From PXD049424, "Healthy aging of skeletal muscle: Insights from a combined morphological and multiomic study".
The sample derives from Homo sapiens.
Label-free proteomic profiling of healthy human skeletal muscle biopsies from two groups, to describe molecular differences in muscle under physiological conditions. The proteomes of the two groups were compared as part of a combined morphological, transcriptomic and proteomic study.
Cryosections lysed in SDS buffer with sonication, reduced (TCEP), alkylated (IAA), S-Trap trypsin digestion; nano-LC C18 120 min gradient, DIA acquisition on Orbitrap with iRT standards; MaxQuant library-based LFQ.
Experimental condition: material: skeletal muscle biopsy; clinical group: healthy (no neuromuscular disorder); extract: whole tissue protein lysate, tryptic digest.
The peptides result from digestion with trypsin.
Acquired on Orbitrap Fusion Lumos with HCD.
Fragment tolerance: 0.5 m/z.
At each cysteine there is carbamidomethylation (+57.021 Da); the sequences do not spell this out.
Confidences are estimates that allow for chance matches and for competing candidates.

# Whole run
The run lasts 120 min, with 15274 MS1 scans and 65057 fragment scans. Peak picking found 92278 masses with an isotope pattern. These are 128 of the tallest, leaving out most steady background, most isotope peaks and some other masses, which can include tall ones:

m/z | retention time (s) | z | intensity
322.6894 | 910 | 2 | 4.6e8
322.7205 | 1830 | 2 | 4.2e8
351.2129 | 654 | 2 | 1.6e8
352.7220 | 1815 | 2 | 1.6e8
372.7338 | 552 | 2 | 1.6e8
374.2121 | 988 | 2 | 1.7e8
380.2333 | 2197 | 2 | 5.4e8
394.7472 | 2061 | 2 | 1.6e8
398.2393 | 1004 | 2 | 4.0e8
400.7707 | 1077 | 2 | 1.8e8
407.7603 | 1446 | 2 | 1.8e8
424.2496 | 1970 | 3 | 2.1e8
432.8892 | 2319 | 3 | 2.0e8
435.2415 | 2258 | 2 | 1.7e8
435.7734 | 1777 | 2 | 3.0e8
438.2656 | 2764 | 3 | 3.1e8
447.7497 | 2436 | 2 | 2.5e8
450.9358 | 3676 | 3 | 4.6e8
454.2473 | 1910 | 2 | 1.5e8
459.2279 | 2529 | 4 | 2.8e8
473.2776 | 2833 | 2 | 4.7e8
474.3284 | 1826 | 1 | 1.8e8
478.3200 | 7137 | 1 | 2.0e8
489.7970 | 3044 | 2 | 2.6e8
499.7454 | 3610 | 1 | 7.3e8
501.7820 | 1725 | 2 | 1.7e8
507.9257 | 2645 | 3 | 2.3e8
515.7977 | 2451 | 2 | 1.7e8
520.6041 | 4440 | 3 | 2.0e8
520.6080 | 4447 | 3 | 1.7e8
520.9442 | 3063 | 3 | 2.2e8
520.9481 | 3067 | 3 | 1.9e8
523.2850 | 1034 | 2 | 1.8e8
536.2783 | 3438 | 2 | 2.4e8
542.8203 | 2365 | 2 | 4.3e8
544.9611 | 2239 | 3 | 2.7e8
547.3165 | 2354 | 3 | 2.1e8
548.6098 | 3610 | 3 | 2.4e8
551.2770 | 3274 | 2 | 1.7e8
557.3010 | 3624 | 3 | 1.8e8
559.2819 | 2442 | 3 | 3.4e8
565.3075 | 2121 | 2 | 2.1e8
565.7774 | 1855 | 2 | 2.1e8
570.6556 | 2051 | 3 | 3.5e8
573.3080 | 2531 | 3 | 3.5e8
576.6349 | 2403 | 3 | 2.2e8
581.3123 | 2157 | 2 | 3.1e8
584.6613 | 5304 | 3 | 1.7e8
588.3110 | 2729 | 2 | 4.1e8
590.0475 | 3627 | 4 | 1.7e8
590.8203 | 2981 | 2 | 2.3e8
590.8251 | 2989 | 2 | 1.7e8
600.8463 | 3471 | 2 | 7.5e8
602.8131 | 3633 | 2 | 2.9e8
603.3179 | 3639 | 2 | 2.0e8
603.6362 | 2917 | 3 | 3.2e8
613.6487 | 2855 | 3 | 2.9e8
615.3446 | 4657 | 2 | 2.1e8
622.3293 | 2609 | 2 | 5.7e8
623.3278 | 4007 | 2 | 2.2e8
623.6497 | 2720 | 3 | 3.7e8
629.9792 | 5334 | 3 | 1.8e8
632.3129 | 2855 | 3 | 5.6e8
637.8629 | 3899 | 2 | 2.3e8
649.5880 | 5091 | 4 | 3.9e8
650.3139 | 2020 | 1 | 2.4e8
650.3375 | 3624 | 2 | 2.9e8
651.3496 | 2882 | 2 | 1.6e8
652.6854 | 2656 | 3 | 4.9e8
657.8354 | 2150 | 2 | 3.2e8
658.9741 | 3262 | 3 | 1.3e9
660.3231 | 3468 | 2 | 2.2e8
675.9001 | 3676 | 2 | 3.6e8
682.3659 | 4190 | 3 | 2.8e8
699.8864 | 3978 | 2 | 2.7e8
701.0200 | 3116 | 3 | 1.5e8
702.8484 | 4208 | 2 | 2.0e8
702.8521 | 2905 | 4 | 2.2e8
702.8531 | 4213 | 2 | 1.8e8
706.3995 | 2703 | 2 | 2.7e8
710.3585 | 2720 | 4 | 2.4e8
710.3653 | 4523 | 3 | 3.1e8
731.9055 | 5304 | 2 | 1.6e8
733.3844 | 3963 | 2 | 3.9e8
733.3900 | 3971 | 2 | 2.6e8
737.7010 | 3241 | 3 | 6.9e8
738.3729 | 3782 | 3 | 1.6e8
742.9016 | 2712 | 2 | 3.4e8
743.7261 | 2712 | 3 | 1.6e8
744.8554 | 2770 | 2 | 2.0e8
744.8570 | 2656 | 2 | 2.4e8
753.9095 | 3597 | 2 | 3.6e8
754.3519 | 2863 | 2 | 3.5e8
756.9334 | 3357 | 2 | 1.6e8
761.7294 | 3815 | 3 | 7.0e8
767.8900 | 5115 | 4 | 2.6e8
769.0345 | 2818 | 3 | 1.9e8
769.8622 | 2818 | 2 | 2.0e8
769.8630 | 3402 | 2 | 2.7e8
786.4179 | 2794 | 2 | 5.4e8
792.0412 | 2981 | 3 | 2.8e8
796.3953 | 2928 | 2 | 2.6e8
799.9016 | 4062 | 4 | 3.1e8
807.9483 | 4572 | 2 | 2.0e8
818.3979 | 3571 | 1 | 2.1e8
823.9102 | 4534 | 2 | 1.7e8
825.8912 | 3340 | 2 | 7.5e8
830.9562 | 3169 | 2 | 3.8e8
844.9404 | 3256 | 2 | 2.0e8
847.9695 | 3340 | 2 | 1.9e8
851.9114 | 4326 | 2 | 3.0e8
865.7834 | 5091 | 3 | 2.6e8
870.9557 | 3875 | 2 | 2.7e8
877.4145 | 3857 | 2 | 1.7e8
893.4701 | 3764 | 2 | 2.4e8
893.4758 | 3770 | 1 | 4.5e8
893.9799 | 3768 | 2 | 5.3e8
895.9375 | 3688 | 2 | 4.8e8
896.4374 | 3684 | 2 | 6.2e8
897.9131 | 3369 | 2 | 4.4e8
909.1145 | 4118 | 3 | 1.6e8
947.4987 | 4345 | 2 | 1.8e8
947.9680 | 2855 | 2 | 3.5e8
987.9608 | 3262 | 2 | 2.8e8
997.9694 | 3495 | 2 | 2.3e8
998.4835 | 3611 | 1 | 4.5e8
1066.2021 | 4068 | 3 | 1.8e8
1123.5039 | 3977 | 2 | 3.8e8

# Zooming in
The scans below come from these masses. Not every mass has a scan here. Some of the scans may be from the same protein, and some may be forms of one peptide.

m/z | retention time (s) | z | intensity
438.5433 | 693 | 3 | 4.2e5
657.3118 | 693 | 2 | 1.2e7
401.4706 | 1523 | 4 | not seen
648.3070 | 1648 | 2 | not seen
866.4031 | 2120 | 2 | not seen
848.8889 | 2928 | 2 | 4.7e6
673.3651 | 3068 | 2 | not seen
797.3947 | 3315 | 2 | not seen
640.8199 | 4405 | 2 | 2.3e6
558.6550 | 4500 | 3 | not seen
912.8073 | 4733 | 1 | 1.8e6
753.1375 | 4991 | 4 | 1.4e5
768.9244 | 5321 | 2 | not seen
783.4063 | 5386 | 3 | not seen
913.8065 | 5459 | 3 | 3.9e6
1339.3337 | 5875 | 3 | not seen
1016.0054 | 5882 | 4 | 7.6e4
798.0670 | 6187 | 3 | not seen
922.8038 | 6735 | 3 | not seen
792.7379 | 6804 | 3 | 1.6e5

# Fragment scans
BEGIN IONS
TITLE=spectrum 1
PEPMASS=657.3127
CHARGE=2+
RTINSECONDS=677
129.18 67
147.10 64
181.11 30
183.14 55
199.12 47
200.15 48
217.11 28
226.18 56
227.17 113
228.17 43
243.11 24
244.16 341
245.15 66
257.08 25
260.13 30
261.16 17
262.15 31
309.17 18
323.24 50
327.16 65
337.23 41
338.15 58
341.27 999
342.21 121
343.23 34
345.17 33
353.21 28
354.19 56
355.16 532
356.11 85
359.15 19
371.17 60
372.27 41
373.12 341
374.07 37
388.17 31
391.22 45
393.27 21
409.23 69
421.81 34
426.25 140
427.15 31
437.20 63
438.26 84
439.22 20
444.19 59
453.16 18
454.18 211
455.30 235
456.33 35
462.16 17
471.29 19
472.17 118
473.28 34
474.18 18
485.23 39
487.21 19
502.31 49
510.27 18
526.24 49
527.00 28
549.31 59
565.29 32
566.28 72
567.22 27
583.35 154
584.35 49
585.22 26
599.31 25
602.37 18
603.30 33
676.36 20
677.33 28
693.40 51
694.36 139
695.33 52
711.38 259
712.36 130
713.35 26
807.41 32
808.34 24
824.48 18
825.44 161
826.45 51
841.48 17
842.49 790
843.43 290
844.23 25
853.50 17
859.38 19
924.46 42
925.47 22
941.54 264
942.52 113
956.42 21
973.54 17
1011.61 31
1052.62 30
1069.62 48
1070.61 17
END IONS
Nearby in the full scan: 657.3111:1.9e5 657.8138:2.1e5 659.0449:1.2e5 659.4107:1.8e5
Likeliest peptide: EDQVMQQNPPK
Certainty: high
Protein: Myosin-7 (MYH7, P12883)
Annotation:
129.18 y1-H2O
147.10 y1
217.11 a2
226.18 y2-H2O
227.17 y2-NH3 or b2-H2O
244.16 y2
245.15 b2
323.24 y3-H2O
341.27 y3
345.17 a3
355.16 b3-H2O
373.12 b3
374.07 b3 13C
438.26 y4-NH3
439.22 y4-NH3 13C
444.19 a4
454.18 b4-H2O
455.30 y4
456.33 y4 13C
472.17 b4
473.28 b4 13C
565.29 y5-H2O
566.28 y5-NH3
567.22 y5-NH3 13C
583.35 y5
584.35 y5 13C
603.30 b5
693.40 y6-H2O
694.36 y6-NH3
695.33 y6-NH3 13C
711.38 y6
712.36 y6 13C
825.44 y7-NH3
826.45 y7-NH3 13C
842.49 y7
843.43 y7 13C
859.38 b7
924.46 y8-NH3
925.47 y8-NH3 13C
941.54 y8
942.52 y8 13C
956.42 b8-NH3
1069.62 y9

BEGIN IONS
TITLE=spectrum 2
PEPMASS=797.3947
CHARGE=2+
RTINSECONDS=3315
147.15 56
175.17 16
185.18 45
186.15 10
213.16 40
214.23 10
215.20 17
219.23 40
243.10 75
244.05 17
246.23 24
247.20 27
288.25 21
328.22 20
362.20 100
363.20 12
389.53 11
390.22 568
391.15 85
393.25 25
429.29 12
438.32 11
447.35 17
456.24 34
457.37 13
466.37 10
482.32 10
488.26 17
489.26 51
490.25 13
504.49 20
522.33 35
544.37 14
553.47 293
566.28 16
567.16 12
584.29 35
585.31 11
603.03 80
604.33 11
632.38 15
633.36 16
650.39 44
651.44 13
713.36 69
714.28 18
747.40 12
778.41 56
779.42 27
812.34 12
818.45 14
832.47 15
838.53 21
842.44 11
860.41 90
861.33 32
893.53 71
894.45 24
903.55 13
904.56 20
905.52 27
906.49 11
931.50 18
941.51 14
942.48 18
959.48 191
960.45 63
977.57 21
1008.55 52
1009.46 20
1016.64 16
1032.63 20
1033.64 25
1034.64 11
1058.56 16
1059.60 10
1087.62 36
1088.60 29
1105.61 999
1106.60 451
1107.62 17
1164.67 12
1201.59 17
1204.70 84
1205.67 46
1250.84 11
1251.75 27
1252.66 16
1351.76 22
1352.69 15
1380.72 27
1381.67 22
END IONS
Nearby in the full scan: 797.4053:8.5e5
Likeliest peptide: [+27.9949]-DVFVPDDKQEFVK
Certainty: fairly high
Protein: Myosin-7 (MYH7, P12883)
Annotation:
147.15 y1
243.10 b2
246.23 y2
362.20 a3
390.22 b3
391.15 b3 13C
393.25 y3
489.26 b4
490.25 b4 13C
522.33 y4
553.47 y9^2
603.03 y10^2
650.39 y5
651.44 y5 13C
778.41 y6
779.42 y6 13C
893.53 y7
894.45 y7 13C
1008.55 y8
1009.46 y8 13C
1087.62 y9-H2O
1105.61 y9
1106.60 y9 13C
1204.70 y10
1205.67 y10 13C
1351.76 y11
1352.69 y11 13C

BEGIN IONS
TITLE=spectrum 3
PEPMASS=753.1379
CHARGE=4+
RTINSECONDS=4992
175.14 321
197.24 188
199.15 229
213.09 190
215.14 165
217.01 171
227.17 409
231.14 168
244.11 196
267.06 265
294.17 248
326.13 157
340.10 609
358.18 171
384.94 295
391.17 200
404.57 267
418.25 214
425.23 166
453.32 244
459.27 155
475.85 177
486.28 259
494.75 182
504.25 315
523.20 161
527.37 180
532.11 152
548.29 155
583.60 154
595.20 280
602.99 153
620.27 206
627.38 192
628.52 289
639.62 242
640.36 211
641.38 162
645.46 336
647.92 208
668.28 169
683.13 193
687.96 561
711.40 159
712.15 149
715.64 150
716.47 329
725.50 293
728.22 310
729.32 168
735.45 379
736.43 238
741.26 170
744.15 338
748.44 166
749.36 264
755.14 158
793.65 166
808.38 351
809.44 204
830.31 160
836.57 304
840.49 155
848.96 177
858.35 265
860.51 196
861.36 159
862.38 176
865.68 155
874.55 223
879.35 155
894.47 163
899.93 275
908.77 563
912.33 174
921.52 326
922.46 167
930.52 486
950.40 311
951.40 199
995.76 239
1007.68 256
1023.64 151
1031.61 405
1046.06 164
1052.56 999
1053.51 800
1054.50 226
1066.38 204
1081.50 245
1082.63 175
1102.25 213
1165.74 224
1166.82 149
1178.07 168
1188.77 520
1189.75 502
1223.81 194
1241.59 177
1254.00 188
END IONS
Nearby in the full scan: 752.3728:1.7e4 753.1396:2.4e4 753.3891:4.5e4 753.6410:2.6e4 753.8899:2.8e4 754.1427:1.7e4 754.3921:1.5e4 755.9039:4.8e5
Likeliest peptide: FDKIEDMAMLTFLHEPAVLYNLKDR
Certainty: high
Protein: Myosin-7 (MYH7, P12883)
Annotation:
175.14 y1
391.17 b3
418.25 y3
475.85 b8^2
486.28 b4-H2O
504.25 b4
627.38 y5-H2O
645.46 y5
728.22 y12^2
748.44 b6
808.38 y6
809.44 y6 13C
862.38 b7-NH3
879.35 b7
908.77 y15^2
921.52 y7
922.46 y7 13C
950.40 b8
951.40 b8 13C
995.76 b17^2
1081.50 b9
1082.63 b9 13C
1188.77 y10

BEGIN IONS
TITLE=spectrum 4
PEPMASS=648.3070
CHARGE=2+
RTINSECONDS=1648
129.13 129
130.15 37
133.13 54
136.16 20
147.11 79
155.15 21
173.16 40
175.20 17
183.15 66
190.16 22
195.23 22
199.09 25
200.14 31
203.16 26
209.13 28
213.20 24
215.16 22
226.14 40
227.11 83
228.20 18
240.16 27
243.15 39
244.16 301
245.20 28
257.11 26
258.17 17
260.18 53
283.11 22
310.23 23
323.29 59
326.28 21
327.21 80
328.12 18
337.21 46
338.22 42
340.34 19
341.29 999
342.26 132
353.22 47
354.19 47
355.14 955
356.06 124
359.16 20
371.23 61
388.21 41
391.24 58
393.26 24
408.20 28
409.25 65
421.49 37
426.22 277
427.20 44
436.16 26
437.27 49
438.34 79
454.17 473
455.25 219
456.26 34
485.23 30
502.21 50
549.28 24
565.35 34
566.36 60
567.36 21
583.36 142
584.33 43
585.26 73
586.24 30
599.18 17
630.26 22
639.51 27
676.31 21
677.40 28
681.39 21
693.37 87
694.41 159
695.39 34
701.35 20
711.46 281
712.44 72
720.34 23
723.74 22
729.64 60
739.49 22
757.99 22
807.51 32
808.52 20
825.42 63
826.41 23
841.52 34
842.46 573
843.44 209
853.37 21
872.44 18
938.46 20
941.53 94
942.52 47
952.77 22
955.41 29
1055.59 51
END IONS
Likeliest peptide: E[-18.0106]DQVMQQNPPK
Certainty: low
Alternative assignments: ED[-18.0106]QVMQQNPPK [low]
Protein: Myosin-7 (MYH7, P12883)
Annotation (best match):
129.13 y1-H2O
147.11 y1
199.09 a2
209.13 b2-H2O
227.11 b2
244.16 y2
327.21 a3
337.21 b3-H2O
341.29 y3
355.14 b3
356.06 b3 13C
426.22 a4
436.16 b4-H2O
454.17 b4
455.25 y4
456.26 y4 13C
566.36 y5-NH3
583.36 y5
584.33 y5 13C
585.26 b5
586.24 b5 13C
693.37 y6-H2O
694.41 y6-NH3
711.46 y6
712.44 y6 13C
825.42 y7-NH3
826.41 y7-NH3 13C
841.52 b7
842.46 y7
843.44 y7 13C
938.46 b8-NH3
941.53 y8
942.52 y8 13C
955.41 b8

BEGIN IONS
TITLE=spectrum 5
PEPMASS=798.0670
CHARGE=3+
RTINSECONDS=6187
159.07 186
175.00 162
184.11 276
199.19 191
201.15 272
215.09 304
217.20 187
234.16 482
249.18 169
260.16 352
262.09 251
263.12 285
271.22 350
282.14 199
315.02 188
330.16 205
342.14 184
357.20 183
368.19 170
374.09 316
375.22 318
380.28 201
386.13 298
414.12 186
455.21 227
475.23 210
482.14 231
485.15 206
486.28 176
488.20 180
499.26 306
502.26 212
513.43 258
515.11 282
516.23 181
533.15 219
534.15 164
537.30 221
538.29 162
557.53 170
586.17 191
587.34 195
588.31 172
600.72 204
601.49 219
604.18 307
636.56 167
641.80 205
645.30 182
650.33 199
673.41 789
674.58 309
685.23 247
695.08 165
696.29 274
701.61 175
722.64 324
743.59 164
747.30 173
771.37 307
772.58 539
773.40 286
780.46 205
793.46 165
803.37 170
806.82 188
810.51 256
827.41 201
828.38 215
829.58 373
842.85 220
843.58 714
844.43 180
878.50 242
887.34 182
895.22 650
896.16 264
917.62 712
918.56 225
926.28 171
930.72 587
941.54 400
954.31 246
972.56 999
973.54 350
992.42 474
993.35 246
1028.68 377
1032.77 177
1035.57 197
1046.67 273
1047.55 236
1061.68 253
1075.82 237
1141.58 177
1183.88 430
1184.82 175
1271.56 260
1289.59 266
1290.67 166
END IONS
Likeliest peptide: [+27.9949]-IEDM[+15.9949]AMLTFLHEPAVLYNLK
Certainty: fairly high
Protein: Myosin-7 (MYH7, P12883)
Annotation:
260.16 y2
271.22 b2
357.20 y3-NH3
368.19 b3-H2O or b6^2
374.09 y3
375.22 y6^2
386.13 b3
515.11 b4-H2O
533.15 b4
537.30 y4
586.17 b5-H2O
604.18 b5
650.33 y5
722.64 y12^2
829.58 y14^2
895.22 y15^2
917.62 y8
918.56 y8 13C
930.72 y16^2
1046.67 y9
1061.68 y18^2

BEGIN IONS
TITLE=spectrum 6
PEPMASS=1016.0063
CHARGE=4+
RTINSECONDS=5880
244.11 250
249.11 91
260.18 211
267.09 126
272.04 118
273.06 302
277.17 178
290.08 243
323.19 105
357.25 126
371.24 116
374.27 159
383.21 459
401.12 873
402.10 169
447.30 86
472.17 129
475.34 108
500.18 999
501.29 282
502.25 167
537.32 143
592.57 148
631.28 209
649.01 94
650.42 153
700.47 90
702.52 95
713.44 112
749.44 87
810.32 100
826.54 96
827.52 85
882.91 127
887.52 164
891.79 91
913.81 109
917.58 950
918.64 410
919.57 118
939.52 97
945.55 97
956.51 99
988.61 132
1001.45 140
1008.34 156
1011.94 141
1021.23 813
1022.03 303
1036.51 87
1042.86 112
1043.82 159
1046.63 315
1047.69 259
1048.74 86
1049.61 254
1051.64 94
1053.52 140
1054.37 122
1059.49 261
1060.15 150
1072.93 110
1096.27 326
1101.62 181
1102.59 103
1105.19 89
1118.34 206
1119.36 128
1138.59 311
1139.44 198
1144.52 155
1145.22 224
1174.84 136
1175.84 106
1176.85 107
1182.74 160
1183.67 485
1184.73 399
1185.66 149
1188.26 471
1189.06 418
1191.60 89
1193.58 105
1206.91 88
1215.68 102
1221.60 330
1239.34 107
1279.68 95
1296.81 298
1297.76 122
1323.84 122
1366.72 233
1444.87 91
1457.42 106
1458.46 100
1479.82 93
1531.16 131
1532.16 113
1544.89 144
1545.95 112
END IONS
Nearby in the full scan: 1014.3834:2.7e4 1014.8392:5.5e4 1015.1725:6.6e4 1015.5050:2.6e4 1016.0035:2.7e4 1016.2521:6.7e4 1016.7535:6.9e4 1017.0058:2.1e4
Relative to scan 5, this peptide measures about 1668.82 Da heavier. The peaks in common include that scan's y2, y3, y4, y5, y8 and y9.
Likeliest peptide: [+27.9949]-EDQVMQQNPPKFDKIEDMAMLTFLHEPAVLYNLK
Certainty: fairly high
Protein: Myosin-7 (MYH7, P12883)
Annotation:
260.18 y2
273.06 b2
357.25 y3-NH3
374.27 y3
383.21 b3-H2O
401.12 b3
402.10 b3 13C
500.18 b4
501.29 b4 13C
537.32 y4
592.57 y10^2
631.28 b5
649.01 y11^2
650.42 y5
749.44 y6
917.58 y8
918.64 y8 13C
1001.45 b8
1021.23 y26^3
1046.63 y9
1047.69 y9 13C
1053.52 y18^2
1101.62 b18^2 or y28^3
1118.34 y19^2
1174.84 y20^2
1183.67 y10
1184.73 y10 13C
1188.26 y30^3
1193.58 b20-H2O^2
1279.68 y11-NH3
1296.81 y11
1297.76 y11 13C
1531.16 y26^2
1544.89 y13
1545.95 y13 13C

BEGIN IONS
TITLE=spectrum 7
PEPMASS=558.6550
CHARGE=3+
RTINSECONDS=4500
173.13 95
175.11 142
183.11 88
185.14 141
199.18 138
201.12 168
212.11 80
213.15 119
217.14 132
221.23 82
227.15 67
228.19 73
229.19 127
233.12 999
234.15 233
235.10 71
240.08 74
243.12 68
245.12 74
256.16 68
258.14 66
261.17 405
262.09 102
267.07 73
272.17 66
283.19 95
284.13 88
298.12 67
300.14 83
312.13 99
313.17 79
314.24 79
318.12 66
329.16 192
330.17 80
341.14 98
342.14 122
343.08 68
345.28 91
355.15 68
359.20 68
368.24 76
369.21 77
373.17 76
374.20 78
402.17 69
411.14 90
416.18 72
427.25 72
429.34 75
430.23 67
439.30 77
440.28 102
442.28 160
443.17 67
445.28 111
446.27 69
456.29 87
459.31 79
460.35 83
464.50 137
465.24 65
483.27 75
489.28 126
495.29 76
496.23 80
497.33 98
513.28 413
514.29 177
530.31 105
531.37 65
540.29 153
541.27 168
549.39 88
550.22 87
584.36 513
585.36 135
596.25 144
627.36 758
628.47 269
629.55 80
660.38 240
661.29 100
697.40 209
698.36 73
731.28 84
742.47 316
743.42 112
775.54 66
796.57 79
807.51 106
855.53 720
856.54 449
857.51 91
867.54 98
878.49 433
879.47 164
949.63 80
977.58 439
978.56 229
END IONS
Likeliest peptide: not identified

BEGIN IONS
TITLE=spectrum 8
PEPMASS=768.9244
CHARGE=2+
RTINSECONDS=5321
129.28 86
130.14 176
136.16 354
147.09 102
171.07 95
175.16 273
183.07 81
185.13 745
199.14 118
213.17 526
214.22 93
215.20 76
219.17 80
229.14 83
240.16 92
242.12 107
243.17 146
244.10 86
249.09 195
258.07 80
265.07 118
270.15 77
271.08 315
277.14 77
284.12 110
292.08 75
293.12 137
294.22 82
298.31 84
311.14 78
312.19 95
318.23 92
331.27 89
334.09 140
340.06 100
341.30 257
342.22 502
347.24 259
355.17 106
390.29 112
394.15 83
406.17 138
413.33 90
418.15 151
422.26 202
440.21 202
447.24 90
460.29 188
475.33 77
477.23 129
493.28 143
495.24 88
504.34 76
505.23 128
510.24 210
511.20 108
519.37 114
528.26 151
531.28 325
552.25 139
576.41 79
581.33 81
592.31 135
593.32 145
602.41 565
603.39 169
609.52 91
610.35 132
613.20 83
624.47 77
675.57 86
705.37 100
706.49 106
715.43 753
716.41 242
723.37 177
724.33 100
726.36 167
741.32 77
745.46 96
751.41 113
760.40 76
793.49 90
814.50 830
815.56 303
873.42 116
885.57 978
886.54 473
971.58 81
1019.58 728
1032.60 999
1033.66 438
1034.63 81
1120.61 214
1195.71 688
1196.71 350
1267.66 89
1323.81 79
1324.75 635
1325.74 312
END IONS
Likeliest peptide: VIQ[+0.9840]YFAVIAAIGDR
Certainty: high
Protein: Myosin-7 (MYH7, P12883)
Annotation:
136.16 imm. Y
175.16 y1
185.13 a2
213.17 b2
342.22 b3
347.24 y3
460.29 y4
477.23 a4
505.23 b4
531.28 y5
602.41 y6
603.39 y6 13C
624.47 a5
705.37 b6-H2O
715.43 y7
716.41 y7 13C
723.37 b6
724.33 b6 13C
814.50 y8
815.56 y8 13C
885.57 y9
886.54 y9 13C
1032.60 y10
1033.66 y10 13C
1195.71 y11
1196.71 y11 13C
1324.75 y12
1325.74 y12 13C

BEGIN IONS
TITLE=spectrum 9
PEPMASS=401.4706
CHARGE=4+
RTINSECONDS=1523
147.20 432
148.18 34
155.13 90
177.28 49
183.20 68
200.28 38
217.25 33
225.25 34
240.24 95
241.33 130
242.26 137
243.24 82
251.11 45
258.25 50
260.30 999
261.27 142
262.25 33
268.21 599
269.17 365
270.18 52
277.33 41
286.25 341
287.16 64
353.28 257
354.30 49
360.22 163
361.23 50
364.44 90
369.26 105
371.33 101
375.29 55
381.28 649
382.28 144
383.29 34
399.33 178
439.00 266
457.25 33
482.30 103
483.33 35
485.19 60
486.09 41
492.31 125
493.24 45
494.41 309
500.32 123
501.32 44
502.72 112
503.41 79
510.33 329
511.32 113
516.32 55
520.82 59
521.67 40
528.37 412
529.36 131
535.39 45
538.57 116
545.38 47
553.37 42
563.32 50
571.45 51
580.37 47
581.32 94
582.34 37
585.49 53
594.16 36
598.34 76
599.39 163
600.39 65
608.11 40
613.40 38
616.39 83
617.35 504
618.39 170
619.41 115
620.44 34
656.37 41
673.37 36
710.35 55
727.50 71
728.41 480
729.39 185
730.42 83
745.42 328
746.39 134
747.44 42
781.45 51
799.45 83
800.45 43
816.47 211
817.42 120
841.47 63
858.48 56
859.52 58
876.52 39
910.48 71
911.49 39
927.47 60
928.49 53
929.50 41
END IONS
Likeliest peptide: ERLEAQTRPFDLK
Certainty: high
Protein: Myosin-7 (MYH7, P12883)
Annotation:
147.20 y1
242.26 y2-H2O
258.25 a2
260.30 y2
268.21 b2-H2O
286.25 b2
364.44 b6^2
371.33 a3
375.29 y3
381.28 b3-H2O
399.33 b3
439.00 y7^2
500.32 a4
502.72 y8^2
510.33 b4-H2O
528.37 b4
529.36 b4 13C
538.57 y9^2
581.32 b5-H2O
599.39 b5
600.39 b5 13C
619.41 y5
620.44 y5 13C
727.50 b6
876.52 y7

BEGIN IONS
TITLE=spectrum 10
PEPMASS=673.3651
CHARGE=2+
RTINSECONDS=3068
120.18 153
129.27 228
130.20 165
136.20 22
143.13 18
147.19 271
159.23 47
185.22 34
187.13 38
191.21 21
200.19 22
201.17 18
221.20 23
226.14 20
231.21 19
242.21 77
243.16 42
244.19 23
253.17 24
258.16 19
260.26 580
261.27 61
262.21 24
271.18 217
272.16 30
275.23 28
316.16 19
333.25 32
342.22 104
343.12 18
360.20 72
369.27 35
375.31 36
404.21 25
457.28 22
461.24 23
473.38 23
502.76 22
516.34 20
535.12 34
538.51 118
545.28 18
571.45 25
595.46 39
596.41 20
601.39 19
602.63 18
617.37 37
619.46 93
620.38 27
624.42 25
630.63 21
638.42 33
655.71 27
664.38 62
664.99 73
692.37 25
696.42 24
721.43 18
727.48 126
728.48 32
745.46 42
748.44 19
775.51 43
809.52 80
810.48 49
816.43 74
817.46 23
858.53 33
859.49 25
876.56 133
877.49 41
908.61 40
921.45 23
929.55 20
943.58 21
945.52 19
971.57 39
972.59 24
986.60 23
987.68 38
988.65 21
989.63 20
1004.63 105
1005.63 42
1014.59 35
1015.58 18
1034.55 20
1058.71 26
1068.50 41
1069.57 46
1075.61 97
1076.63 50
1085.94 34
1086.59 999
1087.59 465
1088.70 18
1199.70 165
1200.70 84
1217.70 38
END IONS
Against scan 9, the neutral mass is about 257.14 Da lighter. Recurring here: that scan's y1, y2, y3, y5, y7 and y9^2. Moved by the same mass: scan 9's b4 to 271.18 (b2 here), b5 to 342.22 (b3 here).
Likeliest peptide: [+27.9949]-LEAQTRPFDLK
Certainty: fairly high
Protein: Myosin-7 (MYH7, P12883)
Annotation:
120.18 imm. F
129.27 y1-H2O
147.19 y1
242.21 y2-H2O
253.17 b2-H2O
260.26 y2
271.18 b2
342.22 b3
375.31 y3
538.51 y9^2
571.45 b5
601.39 y5-H2O
619.46 y5
620.38 y5 13C
727.48 b6
728.48 b6 13C
775.51 y6
858.53 y7-H2O
876.56 y7
877.49 y7 13C
943.58 a8
971.57 b8
972.59 b8 13C
986.60 y8-H2O
987.68 y8-NH3
988.65 y8-NH3 13C
1004.63 y8
1005.63 y8 13C
1068.50 b9-H2O
1069.57 b9-NH3
1075.61 y9
1076.63 y9 13C
1086.59 b9
1087.59 b9 13C
1199.70 b10
1200.70 b10 13C

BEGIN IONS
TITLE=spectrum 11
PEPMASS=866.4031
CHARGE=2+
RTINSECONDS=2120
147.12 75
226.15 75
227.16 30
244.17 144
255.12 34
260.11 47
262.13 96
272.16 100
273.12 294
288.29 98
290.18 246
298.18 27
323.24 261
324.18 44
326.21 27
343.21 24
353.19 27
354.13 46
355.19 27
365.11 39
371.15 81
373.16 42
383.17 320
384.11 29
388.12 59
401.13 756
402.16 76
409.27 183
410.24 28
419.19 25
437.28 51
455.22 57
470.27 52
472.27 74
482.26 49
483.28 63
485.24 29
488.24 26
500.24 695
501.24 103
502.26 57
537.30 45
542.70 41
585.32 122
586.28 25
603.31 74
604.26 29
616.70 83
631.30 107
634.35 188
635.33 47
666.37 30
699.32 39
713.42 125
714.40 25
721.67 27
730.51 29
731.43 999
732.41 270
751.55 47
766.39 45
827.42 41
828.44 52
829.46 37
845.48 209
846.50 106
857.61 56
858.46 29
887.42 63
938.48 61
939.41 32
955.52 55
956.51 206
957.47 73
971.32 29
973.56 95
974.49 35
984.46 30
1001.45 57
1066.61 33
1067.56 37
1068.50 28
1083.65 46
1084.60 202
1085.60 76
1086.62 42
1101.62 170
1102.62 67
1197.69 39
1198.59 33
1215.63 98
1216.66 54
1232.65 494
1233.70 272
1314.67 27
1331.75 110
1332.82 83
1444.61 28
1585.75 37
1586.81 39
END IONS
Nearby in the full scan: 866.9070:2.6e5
Relative to scan 6, the neutral mass is about 2329.20 Da lighter. Recurring here: scan 6's b2, b3, b4, b5 and b8.
Likeliest peptide: [+27.9949]-EDQVMQQNPPKFDK
Certainty: fairly high
Protein: Myosin-7 (MYH7, P12883)
Annotation:
147.12 y1
244.17 y2-H2O
255.12 b2-H2O
262.13 y2
273.12 b2
373.16 a3
383.17 b3-H2O
401.13 b3
402.16 b3 13C
409.27 y3
410.24 y3 13C
472.27 a4
482.26 b4-H2O
483.28 b4-NH3
500.24 b4
501.24 b4 13C
537.30 y4
603.31 a5
616.70 y10^2
631.30 b5
634.35 y5
635.33 y5 13C
666.37 y11^2
713.42 y6-H2O
730.51 y12^2
731.43 y6
732.41 y6 13C
827.42 y7-H2O
828.44 y7-NH3
845.48 y7
846.50 y7 13C
887.42 b7
955.52 y8-H2O
956.51 y8-NH3
957.47 y8-NH3 13C
973.56 y8
974.49 y8 13C
984.46 b8-NH3
1001.45 b8
1083.65 y9-H2O
1084.60 y9-NH3
1085.60 y9-NH3 13C
1101.62 y9
1102.62 y9 13C
1215.63 y10-NH3
1216.66 y10-NH3 13C
1232.65 y10
1233.70 y10 13C
1314.67 y11-NH3
1331.75 y11
1332.82 y11 13C
1585.75 b13
1586.81 b13 13C

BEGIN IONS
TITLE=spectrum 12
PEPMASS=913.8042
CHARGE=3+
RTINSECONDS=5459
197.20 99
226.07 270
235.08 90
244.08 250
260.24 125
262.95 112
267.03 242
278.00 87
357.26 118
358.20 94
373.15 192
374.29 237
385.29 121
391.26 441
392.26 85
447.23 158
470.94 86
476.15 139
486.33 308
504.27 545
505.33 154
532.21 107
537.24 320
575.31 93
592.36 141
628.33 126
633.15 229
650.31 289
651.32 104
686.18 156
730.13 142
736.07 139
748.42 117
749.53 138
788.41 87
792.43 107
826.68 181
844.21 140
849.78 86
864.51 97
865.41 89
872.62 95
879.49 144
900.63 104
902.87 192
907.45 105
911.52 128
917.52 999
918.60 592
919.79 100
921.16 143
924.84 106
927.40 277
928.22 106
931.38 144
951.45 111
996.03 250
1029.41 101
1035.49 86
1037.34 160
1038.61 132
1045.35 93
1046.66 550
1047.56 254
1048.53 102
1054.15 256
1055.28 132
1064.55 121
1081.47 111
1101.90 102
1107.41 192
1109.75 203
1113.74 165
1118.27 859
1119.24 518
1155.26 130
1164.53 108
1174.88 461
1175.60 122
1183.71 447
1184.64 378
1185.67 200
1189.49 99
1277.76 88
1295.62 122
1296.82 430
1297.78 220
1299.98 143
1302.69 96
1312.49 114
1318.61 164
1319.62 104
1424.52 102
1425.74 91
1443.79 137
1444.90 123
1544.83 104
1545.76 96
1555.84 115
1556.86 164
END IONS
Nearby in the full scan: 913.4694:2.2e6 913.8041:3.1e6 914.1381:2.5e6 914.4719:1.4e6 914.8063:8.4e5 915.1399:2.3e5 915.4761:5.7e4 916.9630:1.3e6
Likeliest peptide: FDKIEDMAMLTFLHEPAVLYNLK at M+1
Certainty: fairly high
Protein: Myosin-7 (MYH7, P12883)
Annotation:
235.08 a2
260.24 y2
357.26 y3-NH3
374.29 y3
391.26 b3
392.26 b3 13C
486.33 b4-H2O
504.27 b4
505.33 b4 13C
537.24 y4
592.36 y10^2
650.31 y5
651.32 y5 13C
748.42 b6
749.53 y6
879.49 b7
911.52 b15^2
917.52 y8
918.60 y8 13C
1046.66 y9
1047.56 y9 13C
1081.47 b9
1101.90 b19^2
1118.27 y19^2
1174.88 y20^2
1183.71 y10
1184.64 y10 13C
1295.62 b11
1296.82 b22^2 or y11
1443.79 y12
1444.90 y12 13C
1544.83 y13
1545.76 y13 13C
1555.84 b13

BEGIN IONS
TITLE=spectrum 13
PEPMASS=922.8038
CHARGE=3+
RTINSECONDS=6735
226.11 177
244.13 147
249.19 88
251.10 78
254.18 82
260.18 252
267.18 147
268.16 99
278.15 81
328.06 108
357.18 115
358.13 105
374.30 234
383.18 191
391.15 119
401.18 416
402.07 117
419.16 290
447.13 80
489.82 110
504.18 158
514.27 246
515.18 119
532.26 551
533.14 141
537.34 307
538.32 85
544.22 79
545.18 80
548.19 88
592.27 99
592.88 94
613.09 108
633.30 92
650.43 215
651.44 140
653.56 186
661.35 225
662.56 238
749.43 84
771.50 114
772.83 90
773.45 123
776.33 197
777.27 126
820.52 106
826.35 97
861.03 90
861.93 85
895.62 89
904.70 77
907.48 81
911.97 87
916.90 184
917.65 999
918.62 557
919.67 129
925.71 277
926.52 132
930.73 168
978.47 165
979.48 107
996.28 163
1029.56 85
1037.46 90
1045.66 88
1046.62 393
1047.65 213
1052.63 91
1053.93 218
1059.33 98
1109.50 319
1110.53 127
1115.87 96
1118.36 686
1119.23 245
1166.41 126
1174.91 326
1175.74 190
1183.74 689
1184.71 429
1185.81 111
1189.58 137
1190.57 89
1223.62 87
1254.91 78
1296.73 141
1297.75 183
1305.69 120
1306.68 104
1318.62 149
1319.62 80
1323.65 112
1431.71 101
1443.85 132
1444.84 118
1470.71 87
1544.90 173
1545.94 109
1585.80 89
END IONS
Compared with scan 6, this peptide measures about 1294.61 Da lighter. The peaks in common include that scan's y6, y8, y9, y10, y11, y13, y19^2 and y20^2.
Likeliest peptide: [+27.9949]-FDKIEDMAMLTFLHEPAVLYNLK
Certainty: fairly high
Protein: Myosin-7 (MYH7, P12883)
Annotation:
260.18 y2
374.30 y3
391.15 a3
401.18 b3-H2O
402.07 b3-H2O 13C
419.16 b3
489.82 b8^2
514.27 b4-H2O
532.26 b4
533.14 b4 13C
537.34 y4
538.32 y4 13C
650.43 y5
661.35 b5
662.56 b11^2
749.43 y6
776.33 b6
777.27 b6 13C
820.52 y7
861.03 b14^2
907.48 b7
917.65 y8
918.62 y8 13C
925.71 b15^2
930.73 y16^2
978.47 b8
979.48 b8 13C
996.28 y17^2
1029.56 y9-NH3
1046.62 y9
1047.65 y9 13C
1059.33 b18^2
1109.50 b9
1110.53 b9 13C
1115.87 b19^2
1118.36 y19^2
1174.91 y20^2
1183.74 y10
1184.71 y10 13C
1296.73 y11
1323.65 b11
1443.85 y12
1444.84 y12 13C
1470.71 b12
1544.90 y13
1545.94 y13 13C

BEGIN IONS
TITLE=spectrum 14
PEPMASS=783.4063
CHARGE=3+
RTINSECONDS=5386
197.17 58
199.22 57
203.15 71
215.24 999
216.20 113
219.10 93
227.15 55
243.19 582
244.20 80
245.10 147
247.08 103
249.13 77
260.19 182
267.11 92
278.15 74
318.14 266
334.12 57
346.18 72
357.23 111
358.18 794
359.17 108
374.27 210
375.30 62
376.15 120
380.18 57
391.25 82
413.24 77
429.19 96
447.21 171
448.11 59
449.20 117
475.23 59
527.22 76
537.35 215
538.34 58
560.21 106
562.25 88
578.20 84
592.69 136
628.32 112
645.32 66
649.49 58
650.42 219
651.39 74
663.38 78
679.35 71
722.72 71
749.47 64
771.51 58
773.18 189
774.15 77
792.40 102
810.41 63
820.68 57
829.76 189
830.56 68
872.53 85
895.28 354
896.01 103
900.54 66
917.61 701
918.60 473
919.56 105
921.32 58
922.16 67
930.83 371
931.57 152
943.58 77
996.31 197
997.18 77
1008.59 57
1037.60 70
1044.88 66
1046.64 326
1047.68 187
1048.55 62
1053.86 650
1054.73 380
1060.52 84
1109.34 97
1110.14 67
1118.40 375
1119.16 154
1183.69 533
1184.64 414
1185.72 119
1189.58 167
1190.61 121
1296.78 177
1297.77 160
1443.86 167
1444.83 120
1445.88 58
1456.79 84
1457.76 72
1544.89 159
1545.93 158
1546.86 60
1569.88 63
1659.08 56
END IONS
Against scan 5, the neutral mass is about 43.98 Da lighter. The peaks in common include that scan's y4, y5, y8, y9, y12^2, y14^2, y15^2 and y16^2. Shifted by that mass: scan 5's b5 to 560.21.
Likeliest peptide: IEDMAMLTFLHEPAVLYNLK
Certainty: high
Protein: Myosin-7 (MYH7, P12883)
Annotation:
215.24 a2
243.19 b2
260.19 y2
357.23 y3-NH3
358.18 b3
359.17 b3 13C
374.27 y3
537.35 y4
538.34 y4 13C
560.21 b5
592.69 y10^2
650.42 y5
651.39 y5 13C
722.72 y12^2
749.47 y6
773.18 y13^2
829.76 y14^2
895.28 y15^2
900.54 y8-NH3
917.61 y8
918.60 y8 13C
930.83 y16^2
996.31 y17^2
1046.64 y9
1047.68 y9 13C
1053.86 y18^2
1109.34 y19-H2O^2
1118.40 y19^2
1183.69 y10
1184.64 y10 13C
1296.78 y11
1297.77 y11 13C
1443.86 y12
1444.83 y12 13C
1544.89 y13
1545.93 y13 13C

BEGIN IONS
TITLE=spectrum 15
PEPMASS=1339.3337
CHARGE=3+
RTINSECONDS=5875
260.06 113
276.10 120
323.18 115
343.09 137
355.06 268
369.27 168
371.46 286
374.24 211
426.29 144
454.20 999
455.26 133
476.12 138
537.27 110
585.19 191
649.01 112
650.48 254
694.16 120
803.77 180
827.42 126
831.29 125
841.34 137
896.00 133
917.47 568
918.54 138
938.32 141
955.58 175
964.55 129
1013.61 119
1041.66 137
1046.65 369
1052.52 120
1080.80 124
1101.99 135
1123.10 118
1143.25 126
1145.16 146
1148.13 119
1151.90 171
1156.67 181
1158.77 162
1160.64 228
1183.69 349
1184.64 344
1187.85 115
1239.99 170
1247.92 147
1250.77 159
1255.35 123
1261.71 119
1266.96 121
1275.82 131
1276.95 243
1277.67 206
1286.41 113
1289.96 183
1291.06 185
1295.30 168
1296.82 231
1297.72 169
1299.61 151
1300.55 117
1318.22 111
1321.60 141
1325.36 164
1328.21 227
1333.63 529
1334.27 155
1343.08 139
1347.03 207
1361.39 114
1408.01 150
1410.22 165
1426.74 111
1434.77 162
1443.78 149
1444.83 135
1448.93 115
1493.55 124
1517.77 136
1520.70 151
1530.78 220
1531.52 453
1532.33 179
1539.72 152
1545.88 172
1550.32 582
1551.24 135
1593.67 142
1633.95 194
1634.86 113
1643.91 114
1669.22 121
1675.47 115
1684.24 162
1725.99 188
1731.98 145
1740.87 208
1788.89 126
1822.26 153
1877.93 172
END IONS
Likeliest peptide: EDQVMQQN[-17.0265]PPKFDKIEDMAMLTFLHEPAVLYNLK
Certainty: very low
Protein: Myosin-7 (MYH7, P12883), if the peptide is right
Annotation:
374.24 y3
454.20 b4-H2O
537.27 y4
649.01 y11^2
650.48 y5
917.47 y8
918.54 y8 13C
1013.61 b17^2
1046.65 y9
1183.69 y10
1296.82 y11
1297.72 y11 13C
1333.63 p-H2O^3
1443.78 y12
1444.83 y12 13C
1530.78 y26^2
1550.32 b26^2
1788.89 y15
1822.26 b31^2 or y31^2

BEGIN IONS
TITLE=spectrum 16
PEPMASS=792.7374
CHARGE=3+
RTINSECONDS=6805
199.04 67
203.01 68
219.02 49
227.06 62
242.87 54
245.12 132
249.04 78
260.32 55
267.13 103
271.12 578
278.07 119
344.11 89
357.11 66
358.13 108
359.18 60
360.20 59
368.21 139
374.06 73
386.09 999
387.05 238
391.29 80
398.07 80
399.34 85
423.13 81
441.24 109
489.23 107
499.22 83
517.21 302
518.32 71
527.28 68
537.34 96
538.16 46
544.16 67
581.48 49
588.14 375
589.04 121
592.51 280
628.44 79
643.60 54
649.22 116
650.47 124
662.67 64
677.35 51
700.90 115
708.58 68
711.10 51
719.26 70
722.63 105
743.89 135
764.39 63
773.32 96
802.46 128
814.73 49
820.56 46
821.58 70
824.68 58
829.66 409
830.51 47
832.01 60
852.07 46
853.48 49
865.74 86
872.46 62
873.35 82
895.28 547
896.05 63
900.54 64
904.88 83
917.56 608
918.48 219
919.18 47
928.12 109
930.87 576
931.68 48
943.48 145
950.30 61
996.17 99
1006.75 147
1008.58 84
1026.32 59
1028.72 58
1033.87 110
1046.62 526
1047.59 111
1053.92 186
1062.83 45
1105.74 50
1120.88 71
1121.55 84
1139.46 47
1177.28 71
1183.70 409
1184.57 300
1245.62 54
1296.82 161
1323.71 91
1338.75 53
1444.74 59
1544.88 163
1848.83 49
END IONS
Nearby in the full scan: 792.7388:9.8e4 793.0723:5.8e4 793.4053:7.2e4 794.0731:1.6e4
Against scan 5, this peptide measures about 15.99 Da lighter. Recurring here: that scan's y4, y5, y8, y9, y12^2, y14^2, y15^2 and y16^2. Shifted by that mass, divided by the ion's charge: scan 5's b4 to 517.21, y18^2 to 1053.92.
Likeliest peptide: [+27.9949]-IEDMAMLTFLHEPAVLYNLK
Certainty: fairly high
Protein: Myosin-7 (MYH7, P12883)
Annotation:
260.32 y2
271.12 b2
358.13 a3
368.21 b3-H2O
386.09 b3
387.05 b3 13C
489.23 a4
499.22 b4-H2O
517.21 b4
518.32 b4 13C
537.34 y4
538.16 y4 13C
588.14 b5 or b10-H2O^2
592.51 y10^2
649.22 y11^2
650.47 y5
719.26 b6
722.63 y12^2
773.32 y13^2
802.46 y7-H2O
829.66 y14^2
895.28 y15^2
900.54 y8-NH3
917.56 y8
918.48 y8 13C
930.87 y16^2
996.17 y17^2
1046.62 y9
1047.59 y9 13C
1053.92 y18^2
1183.70 y10
1184.57 y10 13C
1296.82 y11
1544.88 y13

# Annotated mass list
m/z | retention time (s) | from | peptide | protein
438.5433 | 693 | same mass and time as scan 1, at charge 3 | EDQVMQQNPPK | MYH7
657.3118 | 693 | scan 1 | EDQVMQQNPPK | MYH7
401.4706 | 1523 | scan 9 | ERLEAQTRPFDLK | MYH7
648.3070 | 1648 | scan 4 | E[-18.0106]DQVMQQNPPK (site uncertain) | MYH7
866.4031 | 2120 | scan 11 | [+27.9949]-EDQVMQQNPPKFDK | MYH7
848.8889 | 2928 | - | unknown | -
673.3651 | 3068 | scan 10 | [+27.9949]-LEAQTRPFDLK | MYH7
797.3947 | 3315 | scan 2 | [+27.9949]-DVFVPDDKQEFVK | MYH7
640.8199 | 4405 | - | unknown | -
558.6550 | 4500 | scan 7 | unknown | -
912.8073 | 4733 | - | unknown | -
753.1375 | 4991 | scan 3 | FDKIEDMAMLTFLHEPAVLYNLKDR | MYH7
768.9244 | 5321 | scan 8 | VIQ[+0.9840]YFAVIAAIGDR | MYH7
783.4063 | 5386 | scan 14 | IEDMAMLTFLHEPAVLYNLK | MYH7
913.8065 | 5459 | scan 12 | FDKIEDMAMLTFLHEPAVLYNLK at M+1 | MYH7
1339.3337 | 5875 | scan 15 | EDQVMQQN[-17.0265]PPKFDKIEDMAMLTFLHEPAVLYNLK (only a guess) | MYH7, if the peptide is right
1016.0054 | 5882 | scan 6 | [+27.9949]-EDQVMQQNPPKFDKIEDMAMLTFLHEPAVLYNLK | MYH7
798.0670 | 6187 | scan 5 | [+27.9949]-IEDM[+15.9949]AMLTFLHEPAVLYNLK | MYH7
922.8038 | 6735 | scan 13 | [+27.9949]-FDKIEDMAMLTFLHEPAVLYNLK | MYH7
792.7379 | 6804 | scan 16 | [+27.9949]-IEDMAMLTFLHEPAVLYNLK | MYH7

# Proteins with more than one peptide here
- Scans 1, 2, 3, 4, 5, 6, 8, 9, 10, 11, 12, 13, 14 and 16: 10 peptides of Myosin-7 (MYH7, P12883). These scans cover residues 22-34, 36-48, 73-108 and 191-204 of its 1935 residues. Scan 15 may belong here too.